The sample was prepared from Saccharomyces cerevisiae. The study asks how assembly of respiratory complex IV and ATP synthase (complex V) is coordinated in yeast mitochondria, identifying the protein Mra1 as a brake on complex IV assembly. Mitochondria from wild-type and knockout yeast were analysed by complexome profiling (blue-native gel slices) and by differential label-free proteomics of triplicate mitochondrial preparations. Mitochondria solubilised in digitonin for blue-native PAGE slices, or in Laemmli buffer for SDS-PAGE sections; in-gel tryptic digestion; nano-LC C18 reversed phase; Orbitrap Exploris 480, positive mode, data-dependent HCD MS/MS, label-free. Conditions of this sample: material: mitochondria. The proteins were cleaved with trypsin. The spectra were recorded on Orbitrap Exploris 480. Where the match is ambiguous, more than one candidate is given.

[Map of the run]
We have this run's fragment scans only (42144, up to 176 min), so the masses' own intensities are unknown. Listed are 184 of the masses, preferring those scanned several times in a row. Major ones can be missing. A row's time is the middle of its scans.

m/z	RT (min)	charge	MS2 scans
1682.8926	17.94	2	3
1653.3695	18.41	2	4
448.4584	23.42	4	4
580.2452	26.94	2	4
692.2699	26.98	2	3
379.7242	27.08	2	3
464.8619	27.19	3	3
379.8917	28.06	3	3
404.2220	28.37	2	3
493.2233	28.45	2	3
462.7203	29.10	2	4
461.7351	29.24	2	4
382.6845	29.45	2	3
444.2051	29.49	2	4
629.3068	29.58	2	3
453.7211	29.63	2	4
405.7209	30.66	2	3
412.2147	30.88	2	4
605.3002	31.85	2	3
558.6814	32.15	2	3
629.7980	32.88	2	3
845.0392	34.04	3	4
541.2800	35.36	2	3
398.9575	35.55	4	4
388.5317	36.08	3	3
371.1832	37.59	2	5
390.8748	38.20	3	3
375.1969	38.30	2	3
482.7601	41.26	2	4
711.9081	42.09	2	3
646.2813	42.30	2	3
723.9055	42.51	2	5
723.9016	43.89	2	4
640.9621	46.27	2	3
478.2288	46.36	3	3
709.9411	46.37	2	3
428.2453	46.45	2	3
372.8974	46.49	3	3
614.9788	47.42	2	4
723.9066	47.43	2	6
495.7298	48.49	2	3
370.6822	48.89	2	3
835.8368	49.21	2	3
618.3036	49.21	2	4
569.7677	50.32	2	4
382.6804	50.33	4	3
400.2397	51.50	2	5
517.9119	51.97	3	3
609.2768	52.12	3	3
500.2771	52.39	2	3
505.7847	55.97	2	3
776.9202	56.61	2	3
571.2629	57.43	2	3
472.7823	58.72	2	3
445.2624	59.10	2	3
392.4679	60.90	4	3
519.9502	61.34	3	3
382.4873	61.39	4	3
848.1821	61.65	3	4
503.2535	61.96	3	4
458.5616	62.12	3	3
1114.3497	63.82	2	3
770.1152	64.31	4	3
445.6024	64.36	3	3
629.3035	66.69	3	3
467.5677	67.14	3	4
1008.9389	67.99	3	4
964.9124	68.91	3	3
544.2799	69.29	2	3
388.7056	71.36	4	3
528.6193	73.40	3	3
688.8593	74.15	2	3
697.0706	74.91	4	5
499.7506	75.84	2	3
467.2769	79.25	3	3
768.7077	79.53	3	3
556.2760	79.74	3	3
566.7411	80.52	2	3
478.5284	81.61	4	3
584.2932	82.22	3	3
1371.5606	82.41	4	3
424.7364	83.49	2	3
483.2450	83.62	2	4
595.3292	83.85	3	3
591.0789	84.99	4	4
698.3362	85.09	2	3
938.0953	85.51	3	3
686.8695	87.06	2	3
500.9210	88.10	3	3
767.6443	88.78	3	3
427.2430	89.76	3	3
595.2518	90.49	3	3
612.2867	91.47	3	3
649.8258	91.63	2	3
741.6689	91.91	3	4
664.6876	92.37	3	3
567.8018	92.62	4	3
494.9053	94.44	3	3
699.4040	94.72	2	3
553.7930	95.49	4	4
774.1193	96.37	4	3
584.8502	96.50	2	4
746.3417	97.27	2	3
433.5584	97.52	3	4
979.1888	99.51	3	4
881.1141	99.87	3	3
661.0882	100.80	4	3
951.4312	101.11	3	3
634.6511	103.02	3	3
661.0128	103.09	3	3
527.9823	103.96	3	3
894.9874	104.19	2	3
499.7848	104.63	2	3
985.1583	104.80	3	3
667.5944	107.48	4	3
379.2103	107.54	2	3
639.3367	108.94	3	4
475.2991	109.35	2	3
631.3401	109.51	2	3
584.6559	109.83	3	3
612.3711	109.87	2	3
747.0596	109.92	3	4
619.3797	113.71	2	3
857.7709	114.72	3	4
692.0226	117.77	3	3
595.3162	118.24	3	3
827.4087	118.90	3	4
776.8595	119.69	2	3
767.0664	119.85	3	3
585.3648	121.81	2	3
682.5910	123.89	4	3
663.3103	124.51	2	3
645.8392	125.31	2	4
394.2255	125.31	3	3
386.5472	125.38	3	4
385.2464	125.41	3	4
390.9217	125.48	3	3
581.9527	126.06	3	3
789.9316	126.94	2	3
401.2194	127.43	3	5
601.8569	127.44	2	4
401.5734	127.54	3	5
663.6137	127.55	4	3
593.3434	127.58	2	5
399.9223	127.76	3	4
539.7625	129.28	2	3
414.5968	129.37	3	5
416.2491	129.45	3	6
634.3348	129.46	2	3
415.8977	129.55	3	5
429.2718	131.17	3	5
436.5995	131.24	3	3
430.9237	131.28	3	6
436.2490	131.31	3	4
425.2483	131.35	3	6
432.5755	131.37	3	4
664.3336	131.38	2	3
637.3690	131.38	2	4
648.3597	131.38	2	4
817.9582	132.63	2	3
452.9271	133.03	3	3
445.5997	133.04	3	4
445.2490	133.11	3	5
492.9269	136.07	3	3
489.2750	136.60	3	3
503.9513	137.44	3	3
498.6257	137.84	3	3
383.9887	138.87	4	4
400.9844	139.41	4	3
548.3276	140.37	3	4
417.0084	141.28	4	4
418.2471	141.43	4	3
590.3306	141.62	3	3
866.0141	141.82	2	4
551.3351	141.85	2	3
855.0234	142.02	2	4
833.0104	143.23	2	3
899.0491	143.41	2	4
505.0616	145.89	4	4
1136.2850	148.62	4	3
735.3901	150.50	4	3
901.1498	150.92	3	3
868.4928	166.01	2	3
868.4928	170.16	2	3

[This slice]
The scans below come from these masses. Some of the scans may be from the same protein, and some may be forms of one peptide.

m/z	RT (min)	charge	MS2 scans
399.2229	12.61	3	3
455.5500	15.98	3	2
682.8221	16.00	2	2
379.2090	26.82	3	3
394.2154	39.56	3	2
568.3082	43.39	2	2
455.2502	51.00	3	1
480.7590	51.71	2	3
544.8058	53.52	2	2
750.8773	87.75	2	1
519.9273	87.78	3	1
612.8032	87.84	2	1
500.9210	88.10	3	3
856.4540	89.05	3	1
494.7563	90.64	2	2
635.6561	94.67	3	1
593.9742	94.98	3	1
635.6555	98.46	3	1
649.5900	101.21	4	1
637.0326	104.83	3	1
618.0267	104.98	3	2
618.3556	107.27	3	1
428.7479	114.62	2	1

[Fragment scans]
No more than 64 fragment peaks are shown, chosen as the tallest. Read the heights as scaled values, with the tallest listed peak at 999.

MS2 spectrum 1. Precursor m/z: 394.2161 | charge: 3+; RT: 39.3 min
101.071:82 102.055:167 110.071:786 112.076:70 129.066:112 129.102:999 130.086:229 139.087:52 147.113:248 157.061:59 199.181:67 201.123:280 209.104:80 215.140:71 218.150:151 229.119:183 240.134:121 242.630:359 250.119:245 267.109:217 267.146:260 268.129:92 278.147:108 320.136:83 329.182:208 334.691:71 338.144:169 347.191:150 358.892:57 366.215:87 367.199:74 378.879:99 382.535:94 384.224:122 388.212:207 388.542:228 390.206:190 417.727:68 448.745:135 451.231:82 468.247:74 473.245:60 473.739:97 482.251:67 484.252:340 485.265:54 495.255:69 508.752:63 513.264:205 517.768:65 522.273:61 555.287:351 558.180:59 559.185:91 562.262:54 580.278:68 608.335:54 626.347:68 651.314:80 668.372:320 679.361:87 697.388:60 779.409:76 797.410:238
Identified fragments: 101.071 [imm Q] | 102.055 [imm E] | 110.071 [imm H] | 129.066 [a1] | 129.102 [y1-H2O] | 130.086 [y1-NH3] | 147.113 [y1] | 157.061 [b1] | 201.123 [y2-NH3] | 209.104 [AH internal] | 218.150 [y2] | 229.119 [VE internal] | 242.630 [y4 2+] | 267.109 [HE internal] | 267.146 [b2-H2O] | 268.129 [b2-NH3] | 278.147 [y5 2+] | 320.136 [AHE-H2O internal] | 329.182 [y3-H2O] | 334.691 [y6 2+] | 338.144 [AHE internal] | 347.191 [y3] | 366.215 [b3-H2O] | 367.199 [b3-NH3] | 384.224 [b3] | 388.212 [p-H2O 3+] | 388.542 [p-NH3 3+] | 390.206 [y7-H2O 2+] | 417.727 [b7 2+] | 448.745 [y8 2+] | 451.231 [ELAH internal] | 473.245 [b8-H2O 2+] | 473.739 [b8-NH3 2+] | 482.251 [b8 2+] | 484.252 [y4] | 495.255 [b4-H2O] | 508.752 [b9-H2O 2+] | 513.264 [b4] | 517.768 [b9 2+] | 555.287 [y5] | 608.335 [b5-H2O] | 626.347 [b5] | 668.372 [y6] | 697.388 [b6] | 779.409 [y7-H2O] | 797.410 [y7]
Peptide: (fo)-QKVELAHEAK
ID confidence: fairly high, 90%

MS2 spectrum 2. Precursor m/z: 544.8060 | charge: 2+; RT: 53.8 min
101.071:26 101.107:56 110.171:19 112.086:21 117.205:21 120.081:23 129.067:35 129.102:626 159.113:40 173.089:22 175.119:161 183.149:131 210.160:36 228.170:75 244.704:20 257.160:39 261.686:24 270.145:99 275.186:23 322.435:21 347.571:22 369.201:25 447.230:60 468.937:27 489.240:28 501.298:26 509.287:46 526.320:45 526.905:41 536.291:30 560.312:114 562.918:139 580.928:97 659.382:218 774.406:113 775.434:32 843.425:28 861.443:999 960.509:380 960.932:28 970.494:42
Identified fragments: 101.107 [a1] | 112.086 [imm R-NH3] | 175.119 [y1] | 210.160 [b2-H2O] | 228.170 [b2] | 447.230 [y4] | 536.291 [p-NH3 2+] | 560.312 [y5] | 659.382 [y6] | 774.406 [y7] | 843.425 [y8-H2O] | 861.443 [y8] | 960.509 [y9]
Peptide: KVSDVLNASR
ID confidence: high, 99%

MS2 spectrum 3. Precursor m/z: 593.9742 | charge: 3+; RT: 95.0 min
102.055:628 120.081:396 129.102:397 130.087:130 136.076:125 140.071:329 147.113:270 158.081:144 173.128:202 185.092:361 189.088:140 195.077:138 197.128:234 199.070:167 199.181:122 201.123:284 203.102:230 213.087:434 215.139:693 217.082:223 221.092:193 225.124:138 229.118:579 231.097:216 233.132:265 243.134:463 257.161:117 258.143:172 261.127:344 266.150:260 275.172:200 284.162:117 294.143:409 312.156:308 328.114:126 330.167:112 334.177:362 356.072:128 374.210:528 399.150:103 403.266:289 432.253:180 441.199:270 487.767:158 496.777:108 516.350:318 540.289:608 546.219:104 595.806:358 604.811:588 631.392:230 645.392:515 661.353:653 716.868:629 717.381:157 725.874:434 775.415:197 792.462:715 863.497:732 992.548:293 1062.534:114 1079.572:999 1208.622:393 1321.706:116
Identified fragments: 102.055 [a1] | 120.081 [imm F] | 129.102 [y1-H2O] | 130.087 [y1-NH3] | 147.113 [y1] | 173.128 [TV-CO internal] | 189.088 [ES-CO internal] | 199.070 [ES-H2O internal] | 201.123 [TV internal] | 203.102 [a2] | 213.087 [b2-H2O] | 215.139 [EL-CO internal] | 217.082 [ES internal] | 225.124 [EL-H2O internal] | 229.118 [VE internal] | 231.097 [b2] | 243.134 [EL internal] | 257.161 [y2-H2O] | 258.143 [y2-NH3] | 275.172 [y2] | 312.156 [b3-H2O] | 330.167 [b3] | 403.266 [y3] | 432.253 [y7 2+] | 441.199 [b4-H2O] | 487.767 [y8-H2O 2+] | 496.777 [y8 2+] | 516.350 [y4] | 540.289 [y9 2+] | 595.806 [y10-H2O 2+] | 604.811 [y10 2+] | 645.392 [y5] | 661.353 [y11 2+] | 716.868 [y12-H2O 2+] | 725.874 [y12 2+] | 775.415 [y13 2+] | 792.462 [y6] | 863.497 [y7] | 992.548 [y8] | 1079.572 [y9] | 1208.622 [y10] | 1321.706 [y11]
Peptide: ETVELESEAFELKQK
ID confidence: high, 99%

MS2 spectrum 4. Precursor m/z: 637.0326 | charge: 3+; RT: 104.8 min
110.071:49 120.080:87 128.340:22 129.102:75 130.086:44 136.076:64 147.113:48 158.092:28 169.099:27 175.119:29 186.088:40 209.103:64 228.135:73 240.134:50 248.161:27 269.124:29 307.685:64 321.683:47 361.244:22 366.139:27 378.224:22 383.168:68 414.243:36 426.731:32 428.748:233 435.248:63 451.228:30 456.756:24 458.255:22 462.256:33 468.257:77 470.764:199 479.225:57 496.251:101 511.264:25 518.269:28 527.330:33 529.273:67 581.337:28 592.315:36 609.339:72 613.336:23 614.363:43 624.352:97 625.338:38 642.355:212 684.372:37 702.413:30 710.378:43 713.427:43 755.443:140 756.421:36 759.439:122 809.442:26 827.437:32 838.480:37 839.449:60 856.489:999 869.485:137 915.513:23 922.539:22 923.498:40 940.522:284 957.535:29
Identified fragments: 120.080 [b2-H2O 2+] | 129.102 [y1-H2O] | 130.086 [y1-NH3] | 147.113 [y1] | 158.092 [AN-CO internal] | 186.088 [AN internal] | 228.135 [IN internal] | 240.134 [b2-NH3] | 248.161 [y2] | 269.124 [PGN internal] | 321.683 [b6 2+] | 361.244 [y3] | 378.224 [b7 2+] | 383.168 [PGNN internal] | 426.731 [b8-NH3 2+] | 428.748 [y8 2+] | 435.248 [b8 2+] | 470.764 [b9 2+] | 496.251 [PGNNI internal] | 511.264 [b5-H2O] | 529.273 [b5] | 609.339 [PGNNIL internal] | 614.363 [a6] | 624.352 [b6-H2O] | 642.355 [b6] | 702.413 [y6] | 755.443 [b7] | 759.439 [y7] | 838.480 [y8-H2O] | 856.489 [y8] | 869.485 [b8] | 923.498 [b9-NH3] | 940.522 [b9]
Peptide: AK(cam)ANSIINAIPGNNILTK
ID confidence: low, 55%
Alternatives: (cam)-AKANSIINAIPGNNILTK - very low, 15%
The doubt is over which residue is modified.

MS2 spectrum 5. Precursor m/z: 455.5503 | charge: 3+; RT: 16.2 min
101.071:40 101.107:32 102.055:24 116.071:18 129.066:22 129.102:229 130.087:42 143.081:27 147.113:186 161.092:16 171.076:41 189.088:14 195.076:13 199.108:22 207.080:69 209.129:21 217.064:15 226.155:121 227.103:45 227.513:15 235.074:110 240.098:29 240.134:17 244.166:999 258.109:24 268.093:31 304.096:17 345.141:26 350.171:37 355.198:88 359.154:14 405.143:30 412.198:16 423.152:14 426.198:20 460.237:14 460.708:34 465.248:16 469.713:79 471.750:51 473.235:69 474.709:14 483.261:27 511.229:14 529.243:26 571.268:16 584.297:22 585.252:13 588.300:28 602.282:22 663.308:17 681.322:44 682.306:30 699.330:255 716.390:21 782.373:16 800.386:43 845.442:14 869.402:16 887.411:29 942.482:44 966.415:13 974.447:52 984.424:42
Identified fragments: 101.071 [imm Q] | 101.107 [imm K] | 102.055 [imm E] | 129.102 [y1-H2O] | 130.087 [y1-NH3] | 147.113 [y1] | 161.092 [ST-CO internal] | 171.076 [b2-CH4SO] | 189.088 [ST internal] | 199.108 [TP internal] | 207.080 [a2] | 217.064 [b2-H2O] | 226.155 [y2-H2O] | 227.103 [PE internal] | 235.074 [b2] | 244.166 [y2] | 258.109 [b3-CH4SO] | 304.096 [b3-H2O] | 345.141 [QTD internal] | 355.198 [PEK internal] | 359.154 [b4-CH4SO] | 405.143 [b4-H2O] | 423.152 [b4] | 460.237 [y4] | 471.750 [y8 2+] | 473.235 [KQTD internal] | 571.268 [y5-NH3] | 585.252 [b6-CH4SO] | 588.300 [y5] | 699.330 [PEKQTD internal] | 716.390 [y6] | 845.442 [y7] | 942.482 [y8]
Peptide: M(ox)SSTPEKQTDPK
ID confidence: high, 99%

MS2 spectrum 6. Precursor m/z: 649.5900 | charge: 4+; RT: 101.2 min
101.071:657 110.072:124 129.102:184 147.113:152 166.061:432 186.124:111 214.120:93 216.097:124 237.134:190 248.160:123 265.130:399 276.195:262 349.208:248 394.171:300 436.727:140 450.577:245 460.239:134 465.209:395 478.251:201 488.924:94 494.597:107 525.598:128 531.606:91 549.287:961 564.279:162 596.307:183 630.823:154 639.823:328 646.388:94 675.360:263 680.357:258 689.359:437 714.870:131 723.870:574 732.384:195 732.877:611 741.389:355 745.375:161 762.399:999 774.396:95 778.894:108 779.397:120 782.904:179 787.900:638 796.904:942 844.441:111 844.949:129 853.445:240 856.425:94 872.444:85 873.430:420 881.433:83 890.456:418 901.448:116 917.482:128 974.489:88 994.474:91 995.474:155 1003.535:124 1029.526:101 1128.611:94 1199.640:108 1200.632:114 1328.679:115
Identified fragments: 101.071 [imm Q] | 110.072 [imm H] | 129.102 [y1-H2O] | 147.113 [y1] | 166.061 [b1] | 186.124 [NV-CO internal] | 214.120 [NV internal] | 216.097 [SQ internal] | 237.134 [a2] | 248.160 [y2] | 265.130 [b2] | 349.208 [y3] | 394.171 [b3] | 436.727 [y8-H2O 2+] | 460.239 [y4-H2O] | 465.209 [b4] | 478.251 [y4] | 488.924 [b13 3+] | 531.606 [b14 3+] | 549.287 [y5] | 564.279 [b5] | 596.307 [b10 2+] | 630.823 [b11-H2O 2+] | 639.823 [b11 2+] | 680.357 [b12-H2O 2+] | 689.359 [b12 2+] | 723.870 [b13-H2O 2+] | 732.877 [b13 2+] | 745.375 [y7-NH3] | 762.399 [y7] | 787.900 [b14-H2O 2+] | 796.904 [b14 2+] | 844.441 [b15-H2O 2+] | 844.949 [b15-H2O 2+ M+1] | 853.445 [b15 2+] | 872.444 [y8-H2O] | 873.430 [y8-NH3] | 890.456 [y8] | 917.482 [b16 2+] | 974.489 [b17 2+] | 1003.535 [y9] | 1200.632 [y11-H2O]
Peptide: (fo)-HVEAVKDRIDSVSQLQNVAETTK
ID confidence: medium, 80%

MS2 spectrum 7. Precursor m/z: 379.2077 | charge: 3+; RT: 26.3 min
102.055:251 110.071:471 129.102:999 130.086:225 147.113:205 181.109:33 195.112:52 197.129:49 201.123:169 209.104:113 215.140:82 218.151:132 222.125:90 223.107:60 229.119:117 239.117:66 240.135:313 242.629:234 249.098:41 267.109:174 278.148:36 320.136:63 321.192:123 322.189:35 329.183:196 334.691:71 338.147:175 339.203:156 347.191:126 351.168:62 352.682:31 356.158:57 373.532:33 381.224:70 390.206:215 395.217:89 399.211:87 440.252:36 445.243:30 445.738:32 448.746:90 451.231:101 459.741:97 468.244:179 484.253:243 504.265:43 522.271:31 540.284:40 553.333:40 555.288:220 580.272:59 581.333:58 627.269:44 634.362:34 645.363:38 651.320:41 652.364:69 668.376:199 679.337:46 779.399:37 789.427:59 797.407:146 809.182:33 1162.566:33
Against scan 1, this peptide measures about 45.03 Da lighter. The peaks in common include scan 1's y4, y4 2+, y5, y5 2+, y6, y6 2+, y7 and y8 2+. Moved by the same mass, divided by the ion's charge: scan 1's b3 to 339.203, b4 to 468.244, b5 to 581.333, b6 to 652.364, b7 2+ to 395.217.
Identified fragments: 102.055 [imm E] | 110.071 [imm H] | 129.102 [y1-H2O] | 130.086 [y1-NH3] | 147.113 [y1] | 181.109 [AH-CO internal] | 201.123 [y2-NH3] | 209.104 [AH internal] | 218.151 [y2] | 222.125 [b2-H2O] | 223.107 [b2-NH3] | 229.119 [VE internal] | 240.135 [b2] | 242.629 [y4 2+] | 249.098 [HE-H2O internal] | 267.109 [HE internal] | 278.148 [y5 2+] | 320.136 [AHE-H2O internal] | 321.192 [b3-H2O] | 322.189 [LAH internal] | 329.183 [y3-H2O] | 334.691 [y6 2+] | 338.147 [AHE internal] | 339.203 [b3] | 347.191 [y3] | 373.532 [p-NH3 3+] | 390.206 [y7-H2O 2+] | 395.217 [b7 2+] | 399.211 [y7 2+] | 440.252 [a4] | 448.746 [y8 2+] | 451.231 [b8-NH3 2+] | 459.741 [b8 2+] | 468.244 [b4] | 484.253 [y4] | 553.333 [a5] | 555.288 [y5] | 581.333 [b5] | 634.362 [b6-H2O] | 652.364 [b6] | 668.376 [y6] | 779.399 [y7-H2O] | 789.427 [b7] | 797.407 [y7]
Peptide: (pyro)-QKVELAHEAK
ID confidence: high, 99%

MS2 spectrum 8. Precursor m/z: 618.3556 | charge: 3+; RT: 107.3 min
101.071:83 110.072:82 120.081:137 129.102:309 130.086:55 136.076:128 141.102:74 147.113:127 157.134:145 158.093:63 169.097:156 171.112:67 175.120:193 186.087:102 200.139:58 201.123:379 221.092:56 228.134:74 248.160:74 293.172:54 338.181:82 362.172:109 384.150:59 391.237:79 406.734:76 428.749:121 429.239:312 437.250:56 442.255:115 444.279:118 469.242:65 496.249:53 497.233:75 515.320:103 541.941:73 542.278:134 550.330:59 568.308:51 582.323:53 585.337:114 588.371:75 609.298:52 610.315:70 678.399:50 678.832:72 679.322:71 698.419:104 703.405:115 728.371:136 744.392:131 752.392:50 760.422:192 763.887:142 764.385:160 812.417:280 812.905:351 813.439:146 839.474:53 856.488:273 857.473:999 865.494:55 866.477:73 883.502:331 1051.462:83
Identified fragments: 129.102 [y1-H2O] | 130.086 [y1-NH3] | 147.113 [y1] | 200.139 [b2] | 248.160 [y2] | 293.172 [b6 2+] | 384.150 [PGN(deam)N internal] | 406.734 [b8 2+] | 429.239 [y8 2+] | 442.255 [b9 2+] | 497.233 [PGN(deam)NI internal] | 568.308 [b6-NH3] | 585.337 [b6] | 588.371 [y5] | 610.315 [PGN(deam)NIL internal] | 698.419 [b7] | 703.405 [y6] | 760.422 [y7] | 839.474 [y8-H2O] | 857.473 [y8] | 865.494 [b9-H2O] | 866.477 [b9-NH3] | 883.502 [b9]
Peptide: AKANSIINAIPGN(deam)NILTK
ID confidence: fairly high, 90%
Alternatives: AKANSIINAIPGNN(deam)ILTK - very low, 5%
The doubt is over which residue is modified.

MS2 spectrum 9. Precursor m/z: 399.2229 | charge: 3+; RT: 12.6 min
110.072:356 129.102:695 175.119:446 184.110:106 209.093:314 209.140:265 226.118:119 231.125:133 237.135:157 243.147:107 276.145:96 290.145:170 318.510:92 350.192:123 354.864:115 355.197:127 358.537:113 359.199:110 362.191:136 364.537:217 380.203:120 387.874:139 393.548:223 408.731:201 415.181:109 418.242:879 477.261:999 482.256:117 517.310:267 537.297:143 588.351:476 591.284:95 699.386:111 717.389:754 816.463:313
Identified fragments: 110.072 [imm H] | 175.119 [y1] | 209.140 [HV-CO internal] | 226.118 [b2-NH3] | 237.135 [HV internal] | 243.147 [b2] | 290.145 [y2] | 318.510 [y8 3+] | 350.192 [y6-H2O 2+] | 359.199 [y6 2+] | 362.191 [b3-H2O] | 380.203 [b3] | 393.548 [p-NH3 3+] | 408.731 [y7 2+] | 418.242 [y3] | 477.261 [y8 2+] | 517.310 [y4] | 588.351 [y5] | 591.284 [b5-NH3] | 699.386 [y6-H2O] | 717.389 [y6] | 816.463 [y7]
Peptide: NKHVEAVKDR
ID confidence: high, 99%

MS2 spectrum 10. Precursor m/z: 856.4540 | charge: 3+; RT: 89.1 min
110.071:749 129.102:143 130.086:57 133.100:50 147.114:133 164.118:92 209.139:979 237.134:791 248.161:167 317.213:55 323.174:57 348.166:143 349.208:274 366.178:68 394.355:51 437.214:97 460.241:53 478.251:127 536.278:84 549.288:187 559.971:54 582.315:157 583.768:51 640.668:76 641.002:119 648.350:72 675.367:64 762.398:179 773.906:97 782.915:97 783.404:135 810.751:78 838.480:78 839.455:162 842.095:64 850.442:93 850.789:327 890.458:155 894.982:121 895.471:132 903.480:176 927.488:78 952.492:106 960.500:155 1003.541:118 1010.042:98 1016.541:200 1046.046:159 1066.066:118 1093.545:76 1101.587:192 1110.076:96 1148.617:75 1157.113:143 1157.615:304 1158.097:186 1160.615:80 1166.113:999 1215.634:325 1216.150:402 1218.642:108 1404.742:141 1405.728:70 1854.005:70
Identified fragments: 110.071 [imm H] | 129.102 [y1-H2O] | 130.086 [y1-NH3] | 147.114 [y1] | 209.139 [a2] | 237.134 [b2] | 248.161 [y2] | 348.166 [b3-H2O] | 349.208 [y3] | 366.178 [b3] | 437.214 [b4] | 460.241 [y4-H2O] | 478.251 [y4] | 536.278 [b5] | 549.288 [y5] | 582.315 [b10 2+] | 648.350 [y6] | 675.367 [b12 2+] | 762.398 [y7] | 773.906 [b14-H2O 2+] | 782.915 [b14 2+] | 839.455 [b15 2+] | 850.442 [p-H2O 3+] | 850.789 [p-NH3 3+] | 890.458 [y8] | 894.982 [y16 2+] | 903.480 [b16 2+] | 952.492 [y17 2+] | 960.500 [b17 2+] | 1003.541 [y9] | 1010.042 [b18 2+] | 1016.541 [y18 2+] | 1066.066 [y19 2+] | 1101.587 [y20 2+] | 1110.076 [b20 2+] | 1157.113 [y21-H2O 2+] | 1157.615 [y21-NH3 2+] | 1160.615 [b21 2+] | 1166.113 [y21 2+] | 1215.634 [y22 2+] | 1218.642 [y11] | 1404.742 [y13]
Peptide: HVEAVKDRIDSVSQLQNVAETTK
ID confidence: high, 99%

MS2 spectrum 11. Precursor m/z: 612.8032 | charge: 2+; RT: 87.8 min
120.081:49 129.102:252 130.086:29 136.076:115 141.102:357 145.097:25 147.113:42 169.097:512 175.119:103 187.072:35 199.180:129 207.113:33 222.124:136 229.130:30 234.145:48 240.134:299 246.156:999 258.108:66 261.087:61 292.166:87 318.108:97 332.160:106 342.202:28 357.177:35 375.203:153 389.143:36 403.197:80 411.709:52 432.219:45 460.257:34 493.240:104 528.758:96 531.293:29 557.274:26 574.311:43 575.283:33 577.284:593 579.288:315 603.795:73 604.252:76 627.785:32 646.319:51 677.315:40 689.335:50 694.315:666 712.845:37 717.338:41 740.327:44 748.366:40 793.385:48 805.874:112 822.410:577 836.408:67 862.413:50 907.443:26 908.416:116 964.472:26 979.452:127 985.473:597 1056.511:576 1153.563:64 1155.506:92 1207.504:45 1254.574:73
Identified fragments: 120.081 [imm F] | 136.076 [imm Y] | 141.102 [a2] | 169.097 [b2] | 175.119 [y1] | 187.072 [AD internal] | 222.124 [b3-H2O] | 229.130 [y2-NH3] | 240.134 [b3] | 246.156 [y2] | 258.108 [ADA internal] | 292.166 [YK internal] | 332.160 [PAY internal] | 375.203 [a4] | 403.197 [b4] | 411.709 [y7 2+] | 432.219 [y4] | 460.257 [PAYK internal] | 493.240 [y8 2+] | 528.758 [y9 2+] | 531.293 [b5] | 575.283 [PAYKD internal] | 577.284 [y10 2+] | 579.288 [y5] | 603.795 [p-H2O 2+] | 646.319 [b6] | 694.315 [y6] | 793.385 [b7] | 822.410 [y7] | 979.452 [b9] | 985.473 [y8] | 1056.511 [y9] | 1153.563 [y10]
Peptide: APAYKDFADAR
ID confidence: high, 99%

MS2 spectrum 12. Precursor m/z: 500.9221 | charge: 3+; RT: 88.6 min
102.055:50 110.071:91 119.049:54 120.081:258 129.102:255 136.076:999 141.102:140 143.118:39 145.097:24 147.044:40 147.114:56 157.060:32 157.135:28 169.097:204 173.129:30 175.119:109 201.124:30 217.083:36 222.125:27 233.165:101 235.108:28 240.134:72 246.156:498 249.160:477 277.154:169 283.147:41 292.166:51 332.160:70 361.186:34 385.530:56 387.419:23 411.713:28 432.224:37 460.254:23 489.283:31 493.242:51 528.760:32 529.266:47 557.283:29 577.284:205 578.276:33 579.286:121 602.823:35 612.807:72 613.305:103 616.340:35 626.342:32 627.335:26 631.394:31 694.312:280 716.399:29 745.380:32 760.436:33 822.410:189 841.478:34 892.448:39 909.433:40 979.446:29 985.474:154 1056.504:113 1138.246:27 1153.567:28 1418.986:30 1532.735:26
Compared with scan 11, the neutral mass is about 276.15 Da heavier. Recurring here: scan 11's y7, y7 2+, y8, y8 2+, y9, y9 2+, y10 and y10 2+.
Identified fragments: 120.081 [imm F] | 136.076 [imm Y] | 141.102 [AP-CO internal] | 169.097 [AP internal] | 175.119 [y1] | 235.108 [AY internal] | 240.134 [APA internal] | 246.156 [y2] | 249.160 [a2] | 277.154 [b2] | 292.166 [YK internal] | 332.160 [PAY internal] | 361.186 [y3] | 411.713 [y7 2+] | 432.224 [y4] | 460.254 [PAYK internal] | 493.242 [y8 2+] | 528.760 [y9 2+] | 577.284 [y10 2+] | 579.286 [y5] | 612.807 [y11 2+] | 613.305 [y11 2+ M+1] | 694.312 [y6] | 822.410 [y7] | 985.474 [y8] | 1056.504 [y9] | 1153.567 [y10]
Peptide: YLAPAYKDFADAR
ID confidence: high, 99%

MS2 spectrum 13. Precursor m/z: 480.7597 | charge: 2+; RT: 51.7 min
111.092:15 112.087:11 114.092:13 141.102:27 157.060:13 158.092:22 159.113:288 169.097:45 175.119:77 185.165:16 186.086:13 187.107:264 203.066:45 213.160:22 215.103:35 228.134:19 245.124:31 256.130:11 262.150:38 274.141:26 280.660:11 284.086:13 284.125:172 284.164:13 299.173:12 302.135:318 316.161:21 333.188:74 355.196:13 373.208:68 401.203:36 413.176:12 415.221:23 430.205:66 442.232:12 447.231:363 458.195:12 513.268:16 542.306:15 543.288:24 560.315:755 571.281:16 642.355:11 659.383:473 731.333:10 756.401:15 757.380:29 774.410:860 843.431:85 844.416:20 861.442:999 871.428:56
Relative to scan 2, this peptide measures about 128.09 Da lighter. Shared peaks include that scan's y1, y4, y5, y6, y7 and y8.
Identified fragments: 112.087 [imm R-NH3] | 158.092 [y1-NH3] | 159.113 [a2] | 169.097 [b2-H2O] | 175.119 [y1] | 185.165 [VL-CO internal] | 186.086 [NA internal] | 187.107 [b2] | 203.066 [SD internal] | 213.160 [VL internal] | 215.103 [DV internal] | 228.134 [LN internal] | 245.124 [y2-NH3] | 262.150 [y2] | 274.141 [a3] | 280.660 [y5 2+] | 284.125 [b3-H2O] | 299.173 [LNA internal] | 302.135 [b3] | 316.161 [y3-NH3] | 333.188 [y3] | 373.208 [a4] | 401.203 [b4] | 415.221 [SDVL internal] | 430.205 [y4-NH3] | 442.232 [DVLN internal] | 447.231 [y4] | 542.306 [y5-H2O] | 543.288 [y5-NH3] | 560.315 [y5] | 642.355 [y6-NH3] | 659.383 [y6] | 756.401 [y7-H2O] | 757.380 [y7-NH3] | 774.410 [y7] | 843.431 [y8-H2O] | 844.416 [y8-NH3] | 861.442 [y8]
Peptide: VSDVLNASR
ID confidence: high, 99%

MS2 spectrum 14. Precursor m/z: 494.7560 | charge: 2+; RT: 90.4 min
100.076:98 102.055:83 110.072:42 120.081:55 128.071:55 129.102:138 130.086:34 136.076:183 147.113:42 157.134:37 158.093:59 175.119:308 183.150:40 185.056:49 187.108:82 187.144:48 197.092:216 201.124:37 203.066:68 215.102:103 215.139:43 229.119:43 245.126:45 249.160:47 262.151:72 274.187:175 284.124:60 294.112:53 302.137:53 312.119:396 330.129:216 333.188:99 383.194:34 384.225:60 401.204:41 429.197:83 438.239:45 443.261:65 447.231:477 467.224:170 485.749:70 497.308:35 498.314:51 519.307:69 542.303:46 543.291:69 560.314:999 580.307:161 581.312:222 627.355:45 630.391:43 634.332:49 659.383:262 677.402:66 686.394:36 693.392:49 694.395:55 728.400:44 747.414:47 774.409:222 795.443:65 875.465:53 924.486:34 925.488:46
Compared with scan 13, this peptide measures about 27.99 Da heavier. Recurring here: scan 13's y1, y2, y3, y4, y5, y6 and y7. Moved by the same mass: that scan's b2 to 215.102, b3 to 330.129, b4 to 429.197.
Identified fragments: 100.076 [a1] | 128.071 [b1] | 158.093 [y1-NH3] | 175.119 [y1] | 185.056 [SD-H2O internal] | 187.108 [a2] | 197.092 [b2-H2O] | 203.066 [SD internal] | 215.102 [b2] | 245.126 [y2-NH3] | 262.151 [y2] | 302.137 [a3] | 312.119 [b3-H2O] | 330.129 [b3] | 333.188 [y3] | 401.204 [a4] | 429.197 [b4] | 447.231 [y4] | 485.749 [p-H2O 2+] | 542.303 [y5-H2O] | 543.291 [y5-NH3] | 560.314 [y5] | 659.383 [y6] | 774.409 [y7]
Peptide: (fo)-VSDVLNASR
ID confidence: fairly high, 90%

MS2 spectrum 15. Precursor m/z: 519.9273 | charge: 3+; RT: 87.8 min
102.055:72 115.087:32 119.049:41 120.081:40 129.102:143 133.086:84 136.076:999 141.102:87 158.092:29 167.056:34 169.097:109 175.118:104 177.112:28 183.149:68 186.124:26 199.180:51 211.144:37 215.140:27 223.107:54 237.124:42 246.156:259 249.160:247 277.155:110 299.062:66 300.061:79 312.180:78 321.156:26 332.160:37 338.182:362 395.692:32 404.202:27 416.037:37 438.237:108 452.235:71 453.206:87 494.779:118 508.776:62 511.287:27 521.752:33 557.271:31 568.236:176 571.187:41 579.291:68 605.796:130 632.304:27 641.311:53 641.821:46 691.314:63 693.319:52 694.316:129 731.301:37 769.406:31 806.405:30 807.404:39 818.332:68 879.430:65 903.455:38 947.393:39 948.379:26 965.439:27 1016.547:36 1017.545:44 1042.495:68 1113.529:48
Compared with scan 12, this peptide measures about 57.02 Da heavier. Recurring here: scan 12's b2, y1, y2, y5 and y6. Moved by the same mass, divided by the ion's charge: that scan's y7 to 879.430, y8 to 1042.495, y8 2+ to 521.752, y9 to 1113.529, y9 2+ to 557.271.
Identified fragments: 120.081 [imm F] | 136.076 [imm Y] | 141.102 [AP-CO internal] | 158.092 [y1-NH3] | 169.097 [AP internal] | 175.118 [y1] | 246.156 [y2] | 249.160 [a2] | 277.155 [b2] | 332.160 [PAY internal] | 404.202 [y10 3+] | 521.752 [y8 2+] | 557.271 [y9 2+] | 579.291 [y5] | 605.796 [y10 2+] | 632.304 [y11-H2O 2+] | 641.311 [y11 2+] | 694.316 [y6] | 879.430 [y7] | 1042.495 [y8] | 1113.529 [y9]
Peptide: YLAPAYK(cam)DFADAR
ID confidence: fairly high, 90%

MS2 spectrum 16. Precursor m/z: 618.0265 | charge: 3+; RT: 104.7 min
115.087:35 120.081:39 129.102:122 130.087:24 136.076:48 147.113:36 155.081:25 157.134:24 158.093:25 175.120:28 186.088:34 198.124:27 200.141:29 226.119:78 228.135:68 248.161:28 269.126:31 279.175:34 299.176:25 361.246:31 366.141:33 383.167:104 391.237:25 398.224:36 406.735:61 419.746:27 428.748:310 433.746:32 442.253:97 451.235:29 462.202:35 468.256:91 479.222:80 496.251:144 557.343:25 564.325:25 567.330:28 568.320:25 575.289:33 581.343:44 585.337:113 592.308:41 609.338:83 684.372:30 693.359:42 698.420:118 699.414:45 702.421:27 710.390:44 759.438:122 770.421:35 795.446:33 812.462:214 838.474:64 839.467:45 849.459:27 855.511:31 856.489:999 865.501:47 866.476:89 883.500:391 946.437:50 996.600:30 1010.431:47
Against scan 8, the neutral mass is about 0.99 Da lighter. Recurring here: that scan's b2, b6, b7, b8 2+, b9, b9 2+, y1 and y2. Shifted by that mass, divided by the ion's charge: that scan's y6 to 702.421, y7 to 759.438, y8 to 856.489, y8 2+ to 428.748.
Identified fragments: 129.102 [y1-H2O] | 130.087 [y1-NH3] | 147.113 [y1] | 155.081 [PG internal] | 158.093 [AN-CO internal] | 186.088 [AN internal] | 200.141 [b2] | 228.135 [IN internal] | 248.161 [y2] | 269.126 [PGN internal] | 361.246 [y3] | 383.167 [PGNN internal] | 398.224 [b8-NH3 2+] | 406.735 [b8 2+] | 419.746 [y8-H2O 2+] | 428.748 [y8 2+] | 433.746 [b9-NH3 2+] | 442.253 [b9 2+] | 496.251 [PGNNI internal] | 557.343 [a6] | 567.330 [b6-H2O] | 568.320 [b6-NH3] | 585.337 [b6] | 609.338 [PGNNIL internal] | 698.420 [b7] | 702.421 [y6] | 759.438 [y7] | 795.446 [b8-NH3] | 812.462 [b8] | 838.474 [y8-H2O] | 839.467 [y8-NH3] | 855.511 [a9] | 856.489 [y8] | 865.501 [b9-H2O] | 866.476 [b9-NH3] | 883.500 [b9] | 996.600 [b10]
Peptide: AKANSIINAIPGNNILTK
ID confidence: high, 99%

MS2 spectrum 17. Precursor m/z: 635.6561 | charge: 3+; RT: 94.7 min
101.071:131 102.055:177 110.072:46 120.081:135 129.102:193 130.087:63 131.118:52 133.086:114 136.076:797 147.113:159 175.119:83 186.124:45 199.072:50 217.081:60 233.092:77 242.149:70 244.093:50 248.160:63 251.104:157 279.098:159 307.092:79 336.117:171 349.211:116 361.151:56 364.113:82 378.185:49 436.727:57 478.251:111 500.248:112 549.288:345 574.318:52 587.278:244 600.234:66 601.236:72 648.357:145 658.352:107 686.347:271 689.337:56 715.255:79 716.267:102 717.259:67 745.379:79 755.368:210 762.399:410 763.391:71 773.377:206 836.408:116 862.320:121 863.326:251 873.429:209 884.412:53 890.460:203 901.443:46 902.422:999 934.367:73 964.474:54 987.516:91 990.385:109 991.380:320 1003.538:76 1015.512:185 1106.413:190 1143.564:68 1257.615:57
Against scan 10, the neutral mass is about 662.39 Da lighter. The peaks in common include that scan's y2, y3, y4, y5, y6, y7, y8 and y9.
Identified fragments: 101.071 [imm Q] | 102.055 [imm E] | 129.102 [y1-H2O] | 130.087 [y1-NH3] | 147.113 [y1] | 199.072 [SQ(deam)-H2O internal] | 217.081 [SQ(deam) internal] | 242.149 [LQ internal] | 248.160 [y2] | 349.211 [y3] | 378.185 [b7-H2O 2+] | 436.727 [y8-H2O 2+] | 478.251 [y4] | 500.248 [b4] | 549.288 [y5] | 587.278 [b5] | 648.357 [y6] | 658.352 [a6] | 686.347 [b6] | 745.379 [y7-NH3] | 755.368 [b7-H2O] | 762.399 [y7] | 773.377 [b7] | 873.429 [y8-NH3] | 884.412 [b8-H2O] | 890.460 [y8] | 902.422 [b8] | 987.516 [a9] | 1003.538 [y9] | 1015.512 [b9] | 1143.564 [b10] | 1257.615 [b11]
Peptide: DRIDSVSQ(deam)LQNVAETTK
ID confidence: high, 99%

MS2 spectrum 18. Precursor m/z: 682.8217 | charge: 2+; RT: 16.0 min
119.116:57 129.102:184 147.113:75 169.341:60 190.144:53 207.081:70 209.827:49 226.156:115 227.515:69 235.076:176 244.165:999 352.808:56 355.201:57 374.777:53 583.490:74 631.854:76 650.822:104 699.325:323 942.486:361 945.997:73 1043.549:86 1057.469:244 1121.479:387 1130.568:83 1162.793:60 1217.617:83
Same neutral mass as scan 5, in a different charge state and at about the same time. Shared peaks include that scan's b2, y1, y2 and y8.
Identified fragments: 129.102 [y1-H2O] | 147.113 [y1] | 207.081 [a2] | 226.156 [y2-H2O] | 235.076 [b2] | 244.165 [y2] | 650.822 [p-CH4SO 2+] | 942.486 [y8] | 1043.549 [y9] | 1121.479 [b10] | 1130.568 [y10] | 1217.617 [y11]
Peptide: M(ox)SSTPEKQTDPK
ID confidence: high, 99%

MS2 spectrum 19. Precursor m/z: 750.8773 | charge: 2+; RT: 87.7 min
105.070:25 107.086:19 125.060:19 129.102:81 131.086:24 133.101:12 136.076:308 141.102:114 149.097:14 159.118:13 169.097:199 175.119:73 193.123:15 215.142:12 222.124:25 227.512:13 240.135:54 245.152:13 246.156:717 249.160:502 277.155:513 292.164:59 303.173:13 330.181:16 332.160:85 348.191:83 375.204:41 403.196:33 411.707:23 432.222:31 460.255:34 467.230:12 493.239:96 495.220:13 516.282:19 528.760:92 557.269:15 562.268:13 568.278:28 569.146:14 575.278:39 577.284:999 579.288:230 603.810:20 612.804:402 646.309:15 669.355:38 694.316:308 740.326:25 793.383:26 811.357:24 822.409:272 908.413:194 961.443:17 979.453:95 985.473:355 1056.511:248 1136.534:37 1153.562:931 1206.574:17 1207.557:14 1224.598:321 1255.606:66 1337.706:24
Same neutral mass as scan 12, at another charge. The peaks in common include that scan's y7 2+, y8, y8 2+, y9, y9 2+, y10, y10 2+ and y11 2+.
Identified fragments: 136.076 [imm Y] | 141.102 [AP-CO internal] | 169.097 [AP internal] | 175.119 [y1] | 240.135 [APA internal] | 246.156 [y2] | 249.160 [a2] | 277.155 [b2] | 292.164 [YK internal] | 330.181 [b3-H2O] | 332.160 [PAY internal] | 348.191 [b3] | 403.196 [y7-NH3 2+] | 411.707 [y7 2+] | 432.222 [y4] | 460.255 [PAYK internal] | 493.239 [y8 2+] | 516.282 [b5] | 528.760 [y9 2+] | 562.268 [y5-NH3] | 568.278 [y10-H2O 2+] | 575.278 [PAYKD internal] | 577.284 [y10 2+] | 579.288 [y5] | 612.804 [y11 2+] | 669.355 [y12 2+] | 694.316 [y6] | 822.409 [y7] | 985.473 [y8] | 1056.511 [y9] | 1136.534 [y10-NH3] | 1153.562 [y10] | 1206.574 [y11-H2O] | 1207.557 [y11-NH3] | 1224.598 [y11] | 1255.606 [b11]
Peptide: YLAPAYKDFADAR
ID confidence: high, 99%

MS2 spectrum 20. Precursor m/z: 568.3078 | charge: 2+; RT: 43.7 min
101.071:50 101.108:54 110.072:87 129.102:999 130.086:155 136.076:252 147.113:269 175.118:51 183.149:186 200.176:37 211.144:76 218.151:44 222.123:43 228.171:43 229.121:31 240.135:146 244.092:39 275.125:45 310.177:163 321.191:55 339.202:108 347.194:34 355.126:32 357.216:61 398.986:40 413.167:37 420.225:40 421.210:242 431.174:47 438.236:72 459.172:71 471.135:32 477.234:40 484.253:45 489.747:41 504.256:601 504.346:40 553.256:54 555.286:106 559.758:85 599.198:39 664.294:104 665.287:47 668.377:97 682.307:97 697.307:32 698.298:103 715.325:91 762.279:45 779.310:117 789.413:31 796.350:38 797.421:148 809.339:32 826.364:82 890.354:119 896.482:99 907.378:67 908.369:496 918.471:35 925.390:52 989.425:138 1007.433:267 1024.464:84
Same neutral mass as scan 7, at another charge, but 17 min later. Recurring here: that scan's b7, y1, y2, y3, y4, y5, y6 and y7.
Identified fragments: 101.071 [imm Q] | 101.108 [imm K] | 110.072 [imm H] | 129.102 [y1-H2O] | 130.086 [y1-NH3] | 147.113 [y1] | 218.151 [y2] | 222.123 [b2-H2O] | 240.135 [b2] | 321.191 [b3-H2O] | 339.202 [b3] | 347.194 [y3] | 357.216 [KVE internal] | 484.253 [y4] | 555.286 [y5] | 668.377 [y6] | 789.413 [b7] | 797.421 [y7] | 896.482 [y8] | 918.471 [b8]
Peptide: (pyro)-QKVELAHEAK
ID confidence: high, 99%

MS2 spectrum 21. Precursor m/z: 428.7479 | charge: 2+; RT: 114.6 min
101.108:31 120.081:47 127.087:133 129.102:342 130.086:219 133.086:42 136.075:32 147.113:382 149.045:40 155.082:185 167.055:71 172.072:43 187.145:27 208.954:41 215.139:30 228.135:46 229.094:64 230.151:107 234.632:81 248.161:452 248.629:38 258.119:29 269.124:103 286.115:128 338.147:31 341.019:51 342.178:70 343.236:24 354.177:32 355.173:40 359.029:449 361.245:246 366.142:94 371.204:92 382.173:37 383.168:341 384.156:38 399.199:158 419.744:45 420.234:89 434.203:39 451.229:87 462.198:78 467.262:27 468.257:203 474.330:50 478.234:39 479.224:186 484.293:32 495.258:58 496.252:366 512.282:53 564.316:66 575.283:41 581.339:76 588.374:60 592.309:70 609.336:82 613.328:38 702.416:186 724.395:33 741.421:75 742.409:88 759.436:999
Against scan 16, the neutral mass is about 995.58 Da lighter. Shared peaks include that scan's y1, y2, y3, y6 and y7.
Identified fragments: 101.108 [imm K] | 127.087 [a2] | 129.102 [y1-H2O] | 130.086 [y1-NH3] | 147.113 [y1] | 155.082 [b2] | 172.072 [GN internal] | 187.145 [LT-CO internal] | 215.139 [LT internal] | 228.135 [NI internal] | 229.094 [NN internal] | 230.151 [y2-H2O] | 248.161 [y2] | 269.124 [b3] | 286.115 [GNN internal] | 342.178 [NNI internal] | 343.236 [y3-H2O] | 355.173 [a4] | 361.245 [y3] | 366.142 [b4-NH3] | 383.168 [b4] | 399.199 [GNNI internal] | 419.744 [p-H2O 2+] | 420.234 [p-NH3 2+] | 468.257 [a5] | 474.330 [y4] | 479.224 [b5-NH3] | 496.252 [b5] | 581.339 [a6] | 588.374 [y5] | 592.309 [b6-NH3] | 609.336 [b6] | 702.416 [y6] | 741.421 [y7-H2O] | 742.409 [y7-NH3] | 759.436 [y7]
Peptide: PGNNILTK
ID confidence: high, 99%

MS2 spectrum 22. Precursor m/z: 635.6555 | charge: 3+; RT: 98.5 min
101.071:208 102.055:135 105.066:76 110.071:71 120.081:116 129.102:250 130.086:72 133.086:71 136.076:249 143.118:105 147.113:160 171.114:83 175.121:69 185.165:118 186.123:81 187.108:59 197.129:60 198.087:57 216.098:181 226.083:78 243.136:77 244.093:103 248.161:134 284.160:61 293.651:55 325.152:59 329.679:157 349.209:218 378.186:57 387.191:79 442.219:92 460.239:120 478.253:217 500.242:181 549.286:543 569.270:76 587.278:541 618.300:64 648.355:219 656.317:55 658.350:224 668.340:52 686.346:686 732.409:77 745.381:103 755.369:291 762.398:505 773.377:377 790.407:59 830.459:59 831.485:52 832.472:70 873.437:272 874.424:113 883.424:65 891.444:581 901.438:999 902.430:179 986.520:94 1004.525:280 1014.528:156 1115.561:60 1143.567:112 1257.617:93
The same precursor as scan 17, but 4 min later. A modification may sit on another residue here, which would move the fragments between the two sites. The peaks in common include scan 17's b11, y1, y2, y3, y4, y5, y6 and y7.
Identified fragments: 101.071 [imm Q] | 102.055 [imm E] | 129.102 [y1-H2O] | 130.086 [y1-NH3] | 143.118 [VA-CO internal] | 147.113 [y1] | 171.114 [VA internal] | 187.108 [SV internal] | 198.087 [SQ-H2O internal] | 216.098 [SQ internal] | 243.136 [LQ(deam) internal] | 244.093 [Q(deam)N internal] | 248.161 [y2] | 349.209 [y3] | 378.186 [b7-H2O 2+] | 387.191 [b7 2+] | 442.219 [b8-H2O 2+] | 460.239 [y4-H2O] | 478.253 [y4] | 500.242 [b4] | 549.286 [y5] | 569.270 [b5-H2O] | 587.278 [b5] | 648.355 [y6] | 658.350 [a6] | 668.340 [b6-H2O] | 686.346 [b6] | 745.381 [y7-NH3] | 755.369 [b7-H2O] | 762.398 [y7] | 773.377 [b7] | 873.437 [y8-H2O] | 874.424 [y8-NH3] | 883.424 [b8-H2O] | 891.444 [y8] | 901.438 [b8] | 986.520 [y9-H2O] | 1004.525 [y9] | 1014.528 [b9] | 1115.561 [y10-NH3] | 1143.567 [b10] | 1257.617 [b11]
Peptide: DRIDSVSQLQ(deam)NVAETTK
ID confidence: high, 99%

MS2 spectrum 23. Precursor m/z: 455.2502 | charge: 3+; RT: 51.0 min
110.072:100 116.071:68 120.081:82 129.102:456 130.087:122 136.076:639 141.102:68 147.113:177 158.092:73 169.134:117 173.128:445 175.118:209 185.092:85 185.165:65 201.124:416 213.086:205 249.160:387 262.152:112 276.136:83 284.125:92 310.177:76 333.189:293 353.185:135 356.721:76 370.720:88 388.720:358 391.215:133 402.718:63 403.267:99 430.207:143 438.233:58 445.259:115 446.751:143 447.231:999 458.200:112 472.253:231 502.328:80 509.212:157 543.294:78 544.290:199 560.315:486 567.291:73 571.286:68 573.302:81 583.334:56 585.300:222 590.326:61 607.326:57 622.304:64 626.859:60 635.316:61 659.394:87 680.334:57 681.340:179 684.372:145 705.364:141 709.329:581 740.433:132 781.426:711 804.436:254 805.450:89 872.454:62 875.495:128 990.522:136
Relative to scan 2, this peptide measures about 275.13 Da heavier. Shared peaks include scan 2's y1, y4, y5 and y6.
Identified fragments: 158.092 [y1-NH3] | 175.118 [y1] | 262.152 [y2] | 276.136 [b2] | 333.189 [y3] | 353.185 [b6 2+] | 402.718 [b7 2+] | 430.207 [y4-NH3] | 447.231 [y4] | 472.253 [y9-NH3 2+] | 543.294 [y5-NH3] | 560.315 [y5] | 573.302 [b5-NH3] | 590.326 [b5] | 659.394 [y6] | 705.364 [b6] | 740.433 [b7-CH4SO] | 804.436 [b7]
Peptide: M(ox)KKVSDVLNASR
ID confidence: high, 98%

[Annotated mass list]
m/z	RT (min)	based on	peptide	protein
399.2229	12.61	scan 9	NKHVEAVKDR	ATP4
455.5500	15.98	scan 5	M(ox)SSTPEKQTDPK	ATP4
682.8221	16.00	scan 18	M(ox)SSTPEKQTDPK	ATP4
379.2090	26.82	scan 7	(pyro)-QKVELAHEAK	ATP4
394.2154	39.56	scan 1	(fo)-QKVELAHEAK	ATP4
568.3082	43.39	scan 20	(pyro)-QKVELAHEAK	ATP4
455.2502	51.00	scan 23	M(ox)KKVSDVLNASR	ATP4
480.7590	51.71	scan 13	VSDVLNASR	ATP4
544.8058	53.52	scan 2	KVSDVLNASR	ATP4
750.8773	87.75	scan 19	YLAPAYKDFADAR	ATP4
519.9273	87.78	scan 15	YLAPAYK(cam)DFADAR	ATP4
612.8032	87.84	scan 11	APAYKDFADAR	ATP4
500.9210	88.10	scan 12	YLAPAYKDFADAR	ATP4
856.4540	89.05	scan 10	HVEAVKDRIDSVSQLQNVAETTK	ATP4
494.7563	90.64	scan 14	(fo)-VSDVLNASR	ATP4
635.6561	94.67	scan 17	DRIDSVSQ(deam)LQNVAETTK	ATP4
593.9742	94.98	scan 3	ETVELESEAFELKQK	ATP4
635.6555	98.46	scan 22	DRIDSVSQLQ(deam)NVAETTK	ATP4
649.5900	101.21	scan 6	(fo)-HVEAVKDRIDSVSQLQNVAETTK (uncertain)	ATP4, if the peptide is right
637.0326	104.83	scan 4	AK(cam)ANSIINAIPGNNILTK (uncertain)	ATP4, if the peptide is right
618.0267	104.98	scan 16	AKANSIINAIPGNNILTK	ATP4
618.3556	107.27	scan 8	AKANSIINAIPGN(deam)NILTK (site uncertain)	ATP4
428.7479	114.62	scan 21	PGNNILTK	ATP4

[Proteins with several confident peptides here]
- Scans 1, 2, 3, 5, 7, 8, 9, 10, 11, 12, 13, 14, 15, 16, 17, 18, 19, 20, 21, 22 and 23: 13 peptides of ATP synthase subunit 4, mitochondrial (ATP4, P05626). These scans cover residues 36-65, 107-156 and 164-186 of its 244 residues. Scans 4 and 6 may belong here too.